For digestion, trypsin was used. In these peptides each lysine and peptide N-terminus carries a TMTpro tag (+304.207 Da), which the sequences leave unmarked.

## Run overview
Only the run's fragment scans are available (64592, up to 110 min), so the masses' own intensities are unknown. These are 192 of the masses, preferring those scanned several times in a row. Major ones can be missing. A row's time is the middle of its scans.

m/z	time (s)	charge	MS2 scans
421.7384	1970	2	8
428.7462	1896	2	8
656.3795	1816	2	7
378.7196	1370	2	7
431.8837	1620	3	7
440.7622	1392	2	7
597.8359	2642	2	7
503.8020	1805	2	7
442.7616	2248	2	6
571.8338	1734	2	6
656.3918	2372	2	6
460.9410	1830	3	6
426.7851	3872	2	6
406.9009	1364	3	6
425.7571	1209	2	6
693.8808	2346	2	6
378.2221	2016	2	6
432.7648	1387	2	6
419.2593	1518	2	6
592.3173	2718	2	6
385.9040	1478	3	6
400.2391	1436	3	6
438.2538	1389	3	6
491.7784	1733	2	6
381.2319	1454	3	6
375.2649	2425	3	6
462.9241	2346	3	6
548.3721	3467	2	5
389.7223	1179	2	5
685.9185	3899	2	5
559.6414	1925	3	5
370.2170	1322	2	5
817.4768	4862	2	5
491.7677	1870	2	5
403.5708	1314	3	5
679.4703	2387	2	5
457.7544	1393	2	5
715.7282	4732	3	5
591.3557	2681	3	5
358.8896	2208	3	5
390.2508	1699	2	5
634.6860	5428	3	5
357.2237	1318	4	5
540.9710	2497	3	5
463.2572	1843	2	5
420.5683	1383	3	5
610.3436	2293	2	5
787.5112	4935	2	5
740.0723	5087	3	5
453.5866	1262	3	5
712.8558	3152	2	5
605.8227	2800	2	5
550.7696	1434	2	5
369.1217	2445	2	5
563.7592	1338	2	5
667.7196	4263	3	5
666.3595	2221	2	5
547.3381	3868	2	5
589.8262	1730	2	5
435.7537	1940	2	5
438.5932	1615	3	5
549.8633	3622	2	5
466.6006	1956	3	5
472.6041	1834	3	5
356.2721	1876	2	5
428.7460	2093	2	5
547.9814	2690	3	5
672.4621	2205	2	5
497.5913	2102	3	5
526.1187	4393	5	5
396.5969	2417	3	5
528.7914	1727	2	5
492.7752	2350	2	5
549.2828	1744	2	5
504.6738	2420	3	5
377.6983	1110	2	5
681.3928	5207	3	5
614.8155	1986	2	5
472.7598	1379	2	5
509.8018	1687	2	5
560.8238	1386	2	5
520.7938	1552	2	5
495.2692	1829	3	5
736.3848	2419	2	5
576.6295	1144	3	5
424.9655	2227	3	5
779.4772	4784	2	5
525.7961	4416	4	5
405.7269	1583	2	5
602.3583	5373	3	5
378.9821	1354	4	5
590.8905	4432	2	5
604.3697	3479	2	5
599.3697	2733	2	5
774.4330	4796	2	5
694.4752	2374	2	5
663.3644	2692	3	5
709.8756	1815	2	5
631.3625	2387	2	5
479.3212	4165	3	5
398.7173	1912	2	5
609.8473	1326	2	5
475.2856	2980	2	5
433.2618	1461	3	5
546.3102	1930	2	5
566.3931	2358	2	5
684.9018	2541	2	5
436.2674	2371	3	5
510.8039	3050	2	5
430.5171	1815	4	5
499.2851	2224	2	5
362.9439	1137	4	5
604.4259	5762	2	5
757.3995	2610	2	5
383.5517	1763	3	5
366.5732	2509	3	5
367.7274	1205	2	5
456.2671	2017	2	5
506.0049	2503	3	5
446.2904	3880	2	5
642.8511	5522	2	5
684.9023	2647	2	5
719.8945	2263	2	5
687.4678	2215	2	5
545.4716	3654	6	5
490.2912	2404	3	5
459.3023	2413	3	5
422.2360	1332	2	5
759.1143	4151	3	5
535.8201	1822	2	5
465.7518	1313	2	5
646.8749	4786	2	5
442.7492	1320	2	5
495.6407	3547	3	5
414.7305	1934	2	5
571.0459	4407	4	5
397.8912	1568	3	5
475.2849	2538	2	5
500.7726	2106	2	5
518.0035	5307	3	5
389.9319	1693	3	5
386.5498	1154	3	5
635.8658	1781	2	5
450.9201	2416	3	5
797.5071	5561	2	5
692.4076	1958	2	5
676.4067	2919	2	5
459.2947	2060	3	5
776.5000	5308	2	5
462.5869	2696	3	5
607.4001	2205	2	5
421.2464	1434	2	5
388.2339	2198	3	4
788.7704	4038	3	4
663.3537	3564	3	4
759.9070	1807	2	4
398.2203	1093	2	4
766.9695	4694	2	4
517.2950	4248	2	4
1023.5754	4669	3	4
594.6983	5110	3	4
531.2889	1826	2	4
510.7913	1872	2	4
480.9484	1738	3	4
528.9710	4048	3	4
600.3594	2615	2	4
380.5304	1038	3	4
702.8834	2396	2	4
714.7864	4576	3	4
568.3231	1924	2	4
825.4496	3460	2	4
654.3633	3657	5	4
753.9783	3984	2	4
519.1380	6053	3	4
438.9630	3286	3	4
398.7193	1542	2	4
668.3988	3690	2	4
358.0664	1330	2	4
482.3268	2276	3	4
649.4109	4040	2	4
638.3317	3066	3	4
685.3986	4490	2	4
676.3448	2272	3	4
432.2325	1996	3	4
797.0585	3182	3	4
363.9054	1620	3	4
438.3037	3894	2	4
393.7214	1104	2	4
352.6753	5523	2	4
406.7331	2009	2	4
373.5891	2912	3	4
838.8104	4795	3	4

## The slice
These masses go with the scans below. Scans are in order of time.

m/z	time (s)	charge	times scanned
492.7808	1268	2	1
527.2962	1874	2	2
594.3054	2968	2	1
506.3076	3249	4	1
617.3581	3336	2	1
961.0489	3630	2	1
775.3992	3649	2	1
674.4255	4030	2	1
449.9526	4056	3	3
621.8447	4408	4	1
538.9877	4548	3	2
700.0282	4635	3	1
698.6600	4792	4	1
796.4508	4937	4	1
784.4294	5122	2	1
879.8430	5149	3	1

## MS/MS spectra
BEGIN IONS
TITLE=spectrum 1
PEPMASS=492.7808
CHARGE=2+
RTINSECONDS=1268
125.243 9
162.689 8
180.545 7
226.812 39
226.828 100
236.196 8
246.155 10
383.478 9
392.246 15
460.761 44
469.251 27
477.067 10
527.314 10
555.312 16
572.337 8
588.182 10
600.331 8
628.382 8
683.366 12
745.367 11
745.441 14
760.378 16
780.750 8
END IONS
Best candidate: not identified

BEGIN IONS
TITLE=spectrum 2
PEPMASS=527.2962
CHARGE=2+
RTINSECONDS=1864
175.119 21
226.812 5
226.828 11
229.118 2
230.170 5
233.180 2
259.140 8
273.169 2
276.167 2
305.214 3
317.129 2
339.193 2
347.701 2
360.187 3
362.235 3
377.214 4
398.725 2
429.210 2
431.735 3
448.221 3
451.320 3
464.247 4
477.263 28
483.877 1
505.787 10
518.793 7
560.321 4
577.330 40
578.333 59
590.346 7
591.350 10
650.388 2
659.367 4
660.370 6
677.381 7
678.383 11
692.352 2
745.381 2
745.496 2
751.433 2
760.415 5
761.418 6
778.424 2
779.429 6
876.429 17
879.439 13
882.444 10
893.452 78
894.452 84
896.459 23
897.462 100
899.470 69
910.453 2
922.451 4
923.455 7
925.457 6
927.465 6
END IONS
Best candidate: GDLSTTR
Match probability: 99%
Assigned peaks: 175.12 (y1+), 276.17 (y2+), 377.21 (y3+), 464.25 (y4+), 577.33 (y5+), 692.35 (y6+), 362.24 (b1+), 477.26 (b2+), 590.35 (b3+), 677.38 (b4+), 778.42 (b5+), 259.14 (y2-NH3+), 360.19 (y3-NH3+), 659.37 (b4-H2O+), 760.42 (b5-H2O+), 305.21 (intact tag)

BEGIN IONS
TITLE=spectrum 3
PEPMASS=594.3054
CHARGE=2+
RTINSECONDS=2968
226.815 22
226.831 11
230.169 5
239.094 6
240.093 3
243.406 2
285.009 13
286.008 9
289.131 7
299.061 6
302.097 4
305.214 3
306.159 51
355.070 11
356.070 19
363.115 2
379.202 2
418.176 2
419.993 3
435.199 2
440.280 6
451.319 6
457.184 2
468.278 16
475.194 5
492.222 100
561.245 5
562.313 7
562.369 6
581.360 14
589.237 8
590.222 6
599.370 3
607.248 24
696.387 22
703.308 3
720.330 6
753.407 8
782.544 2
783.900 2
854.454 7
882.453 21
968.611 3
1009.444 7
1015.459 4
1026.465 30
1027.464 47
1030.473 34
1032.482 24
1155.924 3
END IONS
Best candidate: YLN[Deamidated]GEMR
Match probability: 99%
Assigned peaks: 306.16 (y2+), 435.20 (y3+), 492.22 (y4+), 607.25 (y5+), 720.33 (y6+), 468.28 (b1+), 581.36 (b2+), 696.39 (b3+), 753.41 (b4+), 882.45 (b5+), 289.13 (y2-NH3+), 418.18 (y3-NH3+), 475.19 (y4-NH3+), 589.24 (y5-H2O+), 590.22 (y5-NH3+), 703.31 (y6-NH3+), 440.28 (a1+), 854.45 (a5+), 302.10 (N[Deamidated]GE internal), 305.21 (intact tag)

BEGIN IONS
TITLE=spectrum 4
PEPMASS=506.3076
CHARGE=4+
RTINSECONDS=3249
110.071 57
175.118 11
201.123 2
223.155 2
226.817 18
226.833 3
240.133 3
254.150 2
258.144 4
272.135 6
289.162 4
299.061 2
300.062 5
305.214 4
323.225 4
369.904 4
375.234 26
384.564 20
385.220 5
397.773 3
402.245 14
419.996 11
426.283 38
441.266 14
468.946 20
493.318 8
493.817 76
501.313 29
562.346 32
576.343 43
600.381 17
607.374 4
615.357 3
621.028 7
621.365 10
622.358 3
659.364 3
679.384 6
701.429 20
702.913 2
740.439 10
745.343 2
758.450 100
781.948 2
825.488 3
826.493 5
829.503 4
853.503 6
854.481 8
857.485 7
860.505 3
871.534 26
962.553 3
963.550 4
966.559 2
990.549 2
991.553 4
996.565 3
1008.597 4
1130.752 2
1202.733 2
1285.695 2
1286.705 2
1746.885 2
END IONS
Best candidate: KGGYHLGTVVLNR
Match probability: 98%
Assigned peaks: 175.12 (y1+), 289.16 (y2+), 402.25 (y3+), 501.31 (y4+), 600.38 (y5+), 701.43 (y6+), 758.45 (y7+), 871.53 (y8+), 1008.60 (y9+), 1285.70 (y12+), 397.77 (b2++), 426.28 (b3++), 576.34 (b5++), 384.56 (b5+++), 441.27 (b7+++), 272.14 (y2-NH3+), 385.22 (y3-NH3+), 740.44 (y7-H2O+), 702.91 (b8-H2O++), 201.12 (TV internal), 240.13 (GTV-H2O internal), 258.14 (GTV internal), 110.07 (imm H), 305.21 (intact tag), 1286.71 (y12+ isotope)

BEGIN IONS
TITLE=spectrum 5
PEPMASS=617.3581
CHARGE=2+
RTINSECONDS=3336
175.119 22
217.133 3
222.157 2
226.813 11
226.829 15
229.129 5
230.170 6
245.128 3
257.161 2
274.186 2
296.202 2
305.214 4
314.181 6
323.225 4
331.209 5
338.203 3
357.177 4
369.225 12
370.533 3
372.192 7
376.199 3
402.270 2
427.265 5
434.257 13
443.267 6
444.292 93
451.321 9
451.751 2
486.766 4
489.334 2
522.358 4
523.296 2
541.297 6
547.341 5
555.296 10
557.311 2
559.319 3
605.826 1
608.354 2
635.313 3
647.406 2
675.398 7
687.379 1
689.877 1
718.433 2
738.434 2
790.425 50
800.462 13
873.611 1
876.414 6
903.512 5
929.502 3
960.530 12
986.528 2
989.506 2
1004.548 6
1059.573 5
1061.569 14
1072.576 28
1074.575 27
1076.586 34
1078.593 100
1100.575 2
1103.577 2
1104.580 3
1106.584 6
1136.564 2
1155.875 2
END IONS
Best candidate: ELQDIGVR
Match probability: 99%
Assigned peaks: 175.12 (y1+), 274.19 (y2+), 331.21 (y3+), 444.29 (y4+), 559.32 (y5+), 687.38 (y6+), 800.46 (y7+), 434.26 (b1+), 547.34 (b2+), 675.40 (b3+), 790.43 (b4+), 903.51 (b5+), 960.53 (b6+), 257.16 (y2-NH3+), 314.18 (y3-NH3+), 427.27 (y4-NH3+), 647.41 (a3+), 608.35 (p-H2O++), 357.18 (LQD internal), 305.21 (intact tag)

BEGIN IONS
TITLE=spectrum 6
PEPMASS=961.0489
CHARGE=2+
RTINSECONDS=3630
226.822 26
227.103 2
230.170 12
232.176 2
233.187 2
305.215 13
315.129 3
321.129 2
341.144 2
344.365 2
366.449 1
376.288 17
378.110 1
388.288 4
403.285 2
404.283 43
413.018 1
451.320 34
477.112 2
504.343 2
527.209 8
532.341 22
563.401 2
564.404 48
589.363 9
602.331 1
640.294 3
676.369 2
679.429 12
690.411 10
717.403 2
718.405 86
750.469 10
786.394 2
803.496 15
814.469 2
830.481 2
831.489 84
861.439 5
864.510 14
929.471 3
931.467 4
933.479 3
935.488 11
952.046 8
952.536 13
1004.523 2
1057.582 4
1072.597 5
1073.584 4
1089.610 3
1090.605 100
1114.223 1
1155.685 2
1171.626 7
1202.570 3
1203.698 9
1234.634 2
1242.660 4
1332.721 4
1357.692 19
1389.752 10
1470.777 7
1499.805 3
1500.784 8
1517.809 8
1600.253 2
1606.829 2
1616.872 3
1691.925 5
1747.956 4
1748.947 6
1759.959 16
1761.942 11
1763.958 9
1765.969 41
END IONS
Best candidate: VQGEIPENADLK
Match probability: 99%
Assigned peaks: 451.32 (y1+), 564.40 (y2+), 679.43 (y3+), 750.47 (y4+), 864.51 (y5+), 1090.61 (y7+), 1203.70 (y8+), 1332.72 (y9+), 1389.75 (y10+), 1517.81 (y11+), 404.28 (b1+), 532.34 (b2+), 589.36 (b3+), 718.41 (b4+), 831.49 (b5+), 1057.58 (b7+), 1171.63 (b8+), 1242.66 (b9+), 1357.69 (b10+), 1470.78 (b11+), 1072.60 (y7-H2O+), 1073.58 (y7-NH3+), 1499.81 (y11-H2O+), 1500.78 (y11-NH3+), 814.47 (b5-NH3+), 376.29 (a1+), 504.34 (a2+), 690.41 (a4+), 803.50 (a5+), 952.05 (p-H2O++), 952.54 (p-NH3++), 227.10 (PE internal), 315.13 (QGE internal), 341.14 (PEN internal), 527.21 (PENAD internal), 640.29 (PENADL internal), 305.22 (intact tag)

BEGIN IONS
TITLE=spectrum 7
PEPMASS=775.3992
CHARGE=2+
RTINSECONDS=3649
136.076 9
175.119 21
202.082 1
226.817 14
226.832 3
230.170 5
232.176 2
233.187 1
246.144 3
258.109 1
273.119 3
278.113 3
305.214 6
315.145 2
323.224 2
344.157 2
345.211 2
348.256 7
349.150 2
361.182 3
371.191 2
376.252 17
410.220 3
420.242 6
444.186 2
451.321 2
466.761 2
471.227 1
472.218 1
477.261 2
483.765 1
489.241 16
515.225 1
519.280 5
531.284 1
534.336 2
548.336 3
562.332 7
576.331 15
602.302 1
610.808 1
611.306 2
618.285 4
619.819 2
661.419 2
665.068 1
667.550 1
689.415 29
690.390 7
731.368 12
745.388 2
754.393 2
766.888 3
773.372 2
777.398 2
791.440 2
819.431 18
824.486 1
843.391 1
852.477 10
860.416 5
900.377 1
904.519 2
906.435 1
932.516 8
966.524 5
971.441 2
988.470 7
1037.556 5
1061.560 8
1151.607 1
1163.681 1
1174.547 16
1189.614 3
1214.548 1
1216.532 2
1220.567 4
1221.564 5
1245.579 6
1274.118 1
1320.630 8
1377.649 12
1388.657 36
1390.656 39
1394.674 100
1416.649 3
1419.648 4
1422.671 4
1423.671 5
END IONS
Best candidate: AWQEIEQADR
Match probability: 99%
Assigned peaks: 175.12 (y1+), 361.18 (y3+), 489.24 (y4+), 618.29 (y5+), 731.37 (y6+), 860.42 (y7+), 988.47 (y8+), 1174.55 (y9+), 376.25 (b1+), 562.33 (b2+), 690.39 (b3+), 819.43 (b4+), 932.52 (b5+), 1061.56 (b6+), 1189.61 (b7+), 273.12 (y2-NH3+), 344.16 (y3-NH3+), 471.23 (y4-H2O+), 472.22 (y4-NH3+), 843.39 (y7-NH3+), 971.44 (y8-NH3+), 348.26 (a1+), 534.34 (a2+), 791.44 (a4+), 904.52 (a5+), 766.89 (p-NH3++), 371.19 (QEI internal), 444.19 (WQE internal), 305.21 (intact tag)

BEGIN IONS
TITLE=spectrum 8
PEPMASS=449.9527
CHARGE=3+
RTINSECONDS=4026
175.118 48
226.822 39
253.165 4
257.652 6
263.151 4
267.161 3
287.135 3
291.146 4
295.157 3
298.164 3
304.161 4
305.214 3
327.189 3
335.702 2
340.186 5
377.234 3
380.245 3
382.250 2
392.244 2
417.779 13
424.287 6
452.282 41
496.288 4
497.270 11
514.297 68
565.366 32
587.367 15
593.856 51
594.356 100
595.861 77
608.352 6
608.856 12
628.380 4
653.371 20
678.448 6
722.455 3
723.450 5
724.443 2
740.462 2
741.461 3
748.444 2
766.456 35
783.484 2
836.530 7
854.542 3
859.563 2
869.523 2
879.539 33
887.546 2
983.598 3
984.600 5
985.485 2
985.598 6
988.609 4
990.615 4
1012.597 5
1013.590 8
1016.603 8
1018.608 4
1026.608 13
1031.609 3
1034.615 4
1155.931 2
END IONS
Best candidate: FIIRPLER
Match probability: 99%
Assigned peaks: 175.12 (y1+), 304.16 (y2+), 514.30 (y4+), 257.65 (y4++), 335.70 (y5++), 783.48 (y6+), 392.24 (y6++), 452.28 (b1+), 565.37 (b2+), 678.45 (b3+), 417.78 (b4++), 587.37 (b7++), 287.14 (y2-NH3+), 496.29 (y4-H2O+), 497.27 (y4-NH3+), 653.37 (y5-NH3+), 327.19 (y5-NH3++), 766.46 (y6-NH3+), 879.54 (y7-NH3+), 424.29 (a1+), 340.19 (PLE internal), 305.21 (intact tag)

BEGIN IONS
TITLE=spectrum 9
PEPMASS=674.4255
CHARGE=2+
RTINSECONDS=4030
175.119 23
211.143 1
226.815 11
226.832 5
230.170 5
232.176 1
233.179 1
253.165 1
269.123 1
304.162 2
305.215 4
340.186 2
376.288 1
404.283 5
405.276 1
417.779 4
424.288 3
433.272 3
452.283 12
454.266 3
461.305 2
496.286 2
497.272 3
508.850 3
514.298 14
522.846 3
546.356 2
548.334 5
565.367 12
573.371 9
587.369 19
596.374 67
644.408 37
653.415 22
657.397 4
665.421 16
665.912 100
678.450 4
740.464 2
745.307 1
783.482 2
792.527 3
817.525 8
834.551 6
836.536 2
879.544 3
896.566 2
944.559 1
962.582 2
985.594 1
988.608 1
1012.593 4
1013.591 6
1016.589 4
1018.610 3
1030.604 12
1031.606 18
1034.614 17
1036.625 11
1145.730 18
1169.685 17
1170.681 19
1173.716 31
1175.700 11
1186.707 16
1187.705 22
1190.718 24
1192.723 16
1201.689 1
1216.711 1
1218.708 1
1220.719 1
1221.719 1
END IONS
Same neutral mass as scan 8, at another charge and at about the same time. Shared peaks include that scan's b2+, b3+, b4++, b7++, y1+, y2+, y4+ and y6+.
Best candidate: FIIRPLER
Match probability: 99%
Assigned peaks: 175.12 (y1+), 304.16 (y2+), 514.30 (y4+), 783.48 (y6+), 896.57 (y7+), 452.28 (b1+), 565.37 (b2+), 678.45 (b3+), 834.55 (b4+), 417.78 (b4++), 522.85 (b6++), 587.37 (b7++), 496.29 (y4-H2O+), 497.27 (y4-NH3+), 879.54 (y7-NH3+), 817.53 (b4-NH3+), 424.29 (a1+), 665.42 (p-H2O++), 665.91 (p-NH3++), 340.19 (PLE internal), 305.22 (intact tag)

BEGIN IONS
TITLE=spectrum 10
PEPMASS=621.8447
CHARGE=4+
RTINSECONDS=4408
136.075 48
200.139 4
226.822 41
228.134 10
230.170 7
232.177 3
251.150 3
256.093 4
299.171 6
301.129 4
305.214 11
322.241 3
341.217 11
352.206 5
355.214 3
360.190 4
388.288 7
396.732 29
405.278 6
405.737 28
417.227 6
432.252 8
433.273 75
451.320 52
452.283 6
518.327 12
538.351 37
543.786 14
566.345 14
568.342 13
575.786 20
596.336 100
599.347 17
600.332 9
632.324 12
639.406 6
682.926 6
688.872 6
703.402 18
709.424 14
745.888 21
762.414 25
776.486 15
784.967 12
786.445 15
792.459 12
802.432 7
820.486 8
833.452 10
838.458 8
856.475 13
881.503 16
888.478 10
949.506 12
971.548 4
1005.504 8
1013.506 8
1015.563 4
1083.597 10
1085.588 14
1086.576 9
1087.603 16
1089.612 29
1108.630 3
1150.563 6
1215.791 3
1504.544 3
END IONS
Best candidate: QYITALNIIHYM[Oxidation]HDK
Match probability: 99%
Assigned peaks: 451.32 (y1+), 566.35 (y2+), 703.40 (y3+), 352.21 (y3++), 1013.51 (y5+), 1150.56 (y6+), 575.79 (y6++), 632.32 (y7++), 688.87 (y8++), 745.89 (y9++), 802.43 (y10++), 888.48 (y12++), 433.27 (b1+), 596.34 (b2+), 709.42 (b3+), 881.50 (b5+), 1108.63 (b7+), 786.45 (y4-CH4SO+), 949.51 (y5-CH4SO+), 543.79 (y6-CH4SO++), 856.48 (y12-CH4SO++), 792.46 (b4-H2O+), 405.28 (a1+), 568.34 (a2+), 200.14 (LN-CO internal), 228.13 (LN internal), 251.15 (IH internal), 299.17 (ALN internal), 301.13 (HY internal), 341.22 (LNI internal), 136.08 (imm Y), 305.21 (intact tag)

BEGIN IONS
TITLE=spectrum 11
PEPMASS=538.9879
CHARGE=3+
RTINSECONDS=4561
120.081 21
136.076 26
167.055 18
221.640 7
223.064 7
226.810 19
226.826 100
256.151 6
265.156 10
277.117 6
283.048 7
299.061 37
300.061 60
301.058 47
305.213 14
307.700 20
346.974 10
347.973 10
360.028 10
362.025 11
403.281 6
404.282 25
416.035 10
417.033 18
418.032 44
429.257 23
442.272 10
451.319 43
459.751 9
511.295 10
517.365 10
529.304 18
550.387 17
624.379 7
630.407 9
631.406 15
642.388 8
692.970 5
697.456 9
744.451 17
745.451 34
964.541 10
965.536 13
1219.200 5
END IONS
Best candidate: HSIFEFVK
Match probability: 99%
Assigned peaks: 451.32 (y1+), 550.39 (y2+), 697.46 (y3+), 442.27 (b1+), 221.64 (b1++), 529.30 (b2+), 265.16 (b2++), 642.39 (b3+), 459.75 (b5++), 511.30 (b2-H2O+), 256.15 (b2-H2O++), 624.38 (b3-H2O+), 120.08 (imm F), 305.21 (intact tag)

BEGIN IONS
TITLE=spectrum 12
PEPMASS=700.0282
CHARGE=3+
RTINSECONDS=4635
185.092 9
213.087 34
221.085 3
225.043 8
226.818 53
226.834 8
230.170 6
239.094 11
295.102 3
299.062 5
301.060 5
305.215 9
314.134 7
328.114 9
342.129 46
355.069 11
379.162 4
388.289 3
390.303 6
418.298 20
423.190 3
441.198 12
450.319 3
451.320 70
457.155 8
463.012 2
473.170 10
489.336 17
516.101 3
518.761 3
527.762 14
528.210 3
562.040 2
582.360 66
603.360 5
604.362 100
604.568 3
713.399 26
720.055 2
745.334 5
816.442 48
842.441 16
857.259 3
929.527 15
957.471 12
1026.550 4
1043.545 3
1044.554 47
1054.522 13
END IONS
Best candidate: LADPDLDPDEMMK
Match probability: 99%
Assigned peaks: 451.32 (y1+), 582.36 (y2+), 713.40 (y3+), 842.44 (y4+), 957.47 (y5+), 1054.52 (y6+), 527.76 (y6++), 418.30 (b1+), 489.34 (b2+), 604.36 (b3+), 816.44 (b5+), 929.53 (b6+), 1044.55 (b7+), 518.76 (y6-H2O++), 1026.55 (b7-H2O+), 390.30 (a1+), 185.09 (DP-CO internal), 213.09 (DP internal), 328.11 (DPD internal), 342.13 (PDE internal), 441.20 (DPDL internal), 457.16 (DPDE internal), 473.17 (PDEM internal), 305.22 (intact tag)

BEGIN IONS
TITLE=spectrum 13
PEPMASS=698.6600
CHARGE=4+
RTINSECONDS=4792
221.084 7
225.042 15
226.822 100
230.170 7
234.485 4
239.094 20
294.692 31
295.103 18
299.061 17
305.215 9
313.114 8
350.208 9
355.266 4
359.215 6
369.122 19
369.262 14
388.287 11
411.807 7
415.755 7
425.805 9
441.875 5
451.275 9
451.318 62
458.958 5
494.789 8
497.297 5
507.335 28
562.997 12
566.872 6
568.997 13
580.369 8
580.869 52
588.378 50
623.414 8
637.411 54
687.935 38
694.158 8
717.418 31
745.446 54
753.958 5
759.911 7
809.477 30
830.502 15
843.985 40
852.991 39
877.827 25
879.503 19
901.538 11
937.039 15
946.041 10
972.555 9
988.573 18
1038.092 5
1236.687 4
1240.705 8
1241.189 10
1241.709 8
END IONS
Best candidate: KIYFITDQSVSALEHK
Match probability: 99%
Assigned peaks: 451.32 (y1+), 588.38 (y2+), 294.69 (y2++), 717.42 (y3+), 359.22 (y3++), 830.50 (y4+), 415.76 (y4++), 901.54 (y5+), 451.28 (y5++), 988.57 (y6+), 494.79 (y6++), 759.91 (y11++), 369.26 (b1++), 425.81 (b2++), 507.34 (b3++), 580.87 (b4++), 637.41 (b5++), 687.94 (b6++), 745.45 (b7++), 809.48 (b8++), 852.99 (b9++), 946.04 (b11++), 1038.09 (b13++), 350.21 (y3-H2O++), 843.99 (b9-H2O++), 937.04 (b11-H2O++), 972.56 (b12-H2O++), 694.16 (p-H2O++++), 305.22 (intact tag)

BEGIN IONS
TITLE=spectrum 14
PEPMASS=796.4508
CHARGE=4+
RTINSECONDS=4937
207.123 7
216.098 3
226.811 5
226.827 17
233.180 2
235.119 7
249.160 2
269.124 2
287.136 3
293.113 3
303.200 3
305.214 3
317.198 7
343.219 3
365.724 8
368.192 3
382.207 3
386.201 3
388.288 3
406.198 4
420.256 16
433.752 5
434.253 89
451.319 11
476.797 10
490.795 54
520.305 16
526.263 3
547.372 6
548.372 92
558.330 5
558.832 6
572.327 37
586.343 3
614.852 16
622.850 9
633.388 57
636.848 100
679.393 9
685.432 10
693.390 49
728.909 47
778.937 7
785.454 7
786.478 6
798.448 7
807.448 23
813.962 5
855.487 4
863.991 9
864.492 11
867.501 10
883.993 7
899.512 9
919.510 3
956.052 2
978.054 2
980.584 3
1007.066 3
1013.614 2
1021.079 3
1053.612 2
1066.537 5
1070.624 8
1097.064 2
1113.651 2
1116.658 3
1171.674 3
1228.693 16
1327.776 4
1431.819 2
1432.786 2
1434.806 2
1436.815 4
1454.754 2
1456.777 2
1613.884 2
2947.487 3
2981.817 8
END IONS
Best candidate: NTLPHLYELALGGTAVGTGLNTHPK
Match probability: 99%
Assigned peaks: 451.32 (y1+), 548.37 (y2+), 685.43 (y3+), 343.22 (y3++), 786.48 (y4+), 1013.61 (y6+), 1070.62 (y7+), 1171.67 (y8+), 586.34 (y8++), 1228.69 (y9+), 614.85 (y9++), 1327.78 (y10+), 778.94 (y13++), 1613.88 (y14+), 807.45 (y14++), 863.99 (y15++), 899.51 (y16++), 956.05 (y17++), 520.31 (b2+), 633.39 (b3+), 867.50 (b5+), 434.25 (b5++), 980.58 (b6+), 490.80 (b6++), 572.33 (b7++), 636.85 (b8++), 693.39 (b9++), 728.91 (b10++), 785.45 (b11++), 813.96 (b12++), 978.05 (b16++), 798.45 (y14-H2O++), 883.99 (b14-H2O++), 919.51 (b15-H2O++), 207.12 (PH-CO internal), 216.10 (NT internal), 235.12 (PH internal), 287.14 (GGTA internal), 293.11 (YE internal), 386.20 (TGLN internal), 406.20 (LYE internal), 305.21 (intact tag), 864.49 (y15++ isotope)

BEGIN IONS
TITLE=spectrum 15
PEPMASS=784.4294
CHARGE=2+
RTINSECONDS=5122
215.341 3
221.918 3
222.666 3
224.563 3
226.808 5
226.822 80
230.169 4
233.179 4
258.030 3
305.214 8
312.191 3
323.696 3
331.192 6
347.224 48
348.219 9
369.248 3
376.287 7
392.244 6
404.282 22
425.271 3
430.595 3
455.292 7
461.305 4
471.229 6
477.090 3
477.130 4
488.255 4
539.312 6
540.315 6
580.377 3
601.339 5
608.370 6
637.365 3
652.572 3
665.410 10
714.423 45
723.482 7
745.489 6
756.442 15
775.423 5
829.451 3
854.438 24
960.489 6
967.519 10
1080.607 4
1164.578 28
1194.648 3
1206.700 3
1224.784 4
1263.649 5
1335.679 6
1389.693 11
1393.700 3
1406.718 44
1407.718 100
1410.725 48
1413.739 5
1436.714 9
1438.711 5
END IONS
Best candidate: VGFMDILNQAR
Match probability: 99%
Assigned peaks: 488.26 (y4+), 601.34 (y5+), 714.42 (y6+), 829.45 (y7+), 960.49 (y8+), 1164.58 (y10+), 404.28 (b1+), 461.31 (b2+), 608.37 (b3+), 854.44 (b5+), 967.52 (b6+), 1080.61 (b7+), 1194.65 (b8+), 471.23 (y4-NH3+), 376.29 (a1+), 580.38 (a3+), 775.42 (p-H2O++), 305.21 (intact tag)

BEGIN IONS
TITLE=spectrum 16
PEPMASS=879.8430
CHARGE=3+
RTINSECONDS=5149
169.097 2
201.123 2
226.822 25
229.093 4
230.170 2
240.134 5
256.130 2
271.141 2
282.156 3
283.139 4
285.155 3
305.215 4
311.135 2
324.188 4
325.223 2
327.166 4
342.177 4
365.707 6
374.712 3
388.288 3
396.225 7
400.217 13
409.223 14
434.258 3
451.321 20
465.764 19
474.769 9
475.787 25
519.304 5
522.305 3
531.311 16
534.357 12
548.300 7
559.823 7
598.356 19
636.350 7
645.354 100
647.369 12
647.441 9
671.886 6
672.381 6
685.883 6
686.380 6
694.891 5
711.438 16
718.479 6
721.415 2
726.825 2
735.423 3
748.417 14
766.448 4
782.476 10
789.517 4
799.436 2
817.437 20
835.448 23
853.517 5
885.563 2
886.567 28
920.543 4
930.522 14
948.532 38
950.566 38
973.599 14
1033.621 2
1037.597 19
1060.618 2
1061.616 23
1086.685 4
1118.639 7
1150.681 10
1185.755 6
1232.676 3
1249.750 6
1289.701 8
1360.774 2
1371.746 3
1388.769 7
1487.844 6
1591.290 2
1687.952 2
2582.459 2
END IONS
Best candidate: ENVTSIIGNGVVLSPAALM[Oxidation]K
Match probability: 99%
Assigned peaks: 451.32 (y1+), 598.36 (y2+), 711.44 (y3+), 782.48 (y4+), 853.52 (y5+), 950.57 (y6+), 475.79 (y6++), 1037.60 (y7+), 519.30 (y7++), 1150.68 (y8+), 1249.75 (y9+), 735.42 (y19+++), 434.26 (b1+), 548.30 (b2+), 647.37 (b3+), 748.42 (b4+), 835.45 (b5+), 948.53 (b6+), 1061.62 (b7+), 1118.64 (b8+), 1232.68 (b9+), 1289.70 (b10+), 1388.77 (b11+), 1487.84 (b12+), 1687.95 (b14+), 534.36 (y2-CH4SO+), 647.44 (y3-CH4SO+), 718.48 (y4-CH4SO+), 789.52 (y5-CH4SO+), 886.57 (y6-CH4SO+), 973.60 (y7-CH4SO+), 1086.69 (y8-CH4SO+), 1185.76 (y9-CH4SO+), 817.44 (b5-H2O+), 930.52 (b6-H2O+), 1371.75 (b11-NH3+), 920.54 (a6+), 1033.62 (a7+), 1360.77 (a11+), 169.10 (PA internal), 201.12 (VT internal), 229.09 (GNG internal), 240.13 (PAA internal), 256.13 (SPA internal), 271.14 (NGV internal), 285.16 (IGN internal), 327.17 (SPAA internal), 342.18 (IGNG internal), 305.22 (intact tag)

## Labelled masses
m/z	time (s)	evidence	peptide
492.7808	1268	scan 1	unlabelled
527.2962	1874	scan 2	GDLSTTR
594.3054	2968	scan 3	YLN[Deamidated]GEMR
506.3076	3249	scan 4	KGGYHLGTVVLNR
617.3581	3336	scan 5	ELQDIGVR
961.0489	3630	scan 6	VQGEIPENADLK
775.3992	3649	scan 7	AWQEIEQADR
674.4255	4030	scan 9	FIIRPLER
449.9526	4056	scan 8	FIIRPLER
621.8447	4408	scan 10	QYITALNIIHYM[Oxidation]HDK
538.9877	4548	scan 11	HSIFEFVK
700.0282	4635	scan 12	LADPDLDPDEMMK
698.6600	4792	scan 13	KIYFITDQSVSALEHK
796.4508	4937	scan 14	NTLPHLYELALGGTAVGTGLNTHPK
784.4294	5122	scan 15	VGFMDILNQAR
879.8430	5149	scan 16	ENVTSIIGNGVVLSPAALM[Oxidation]K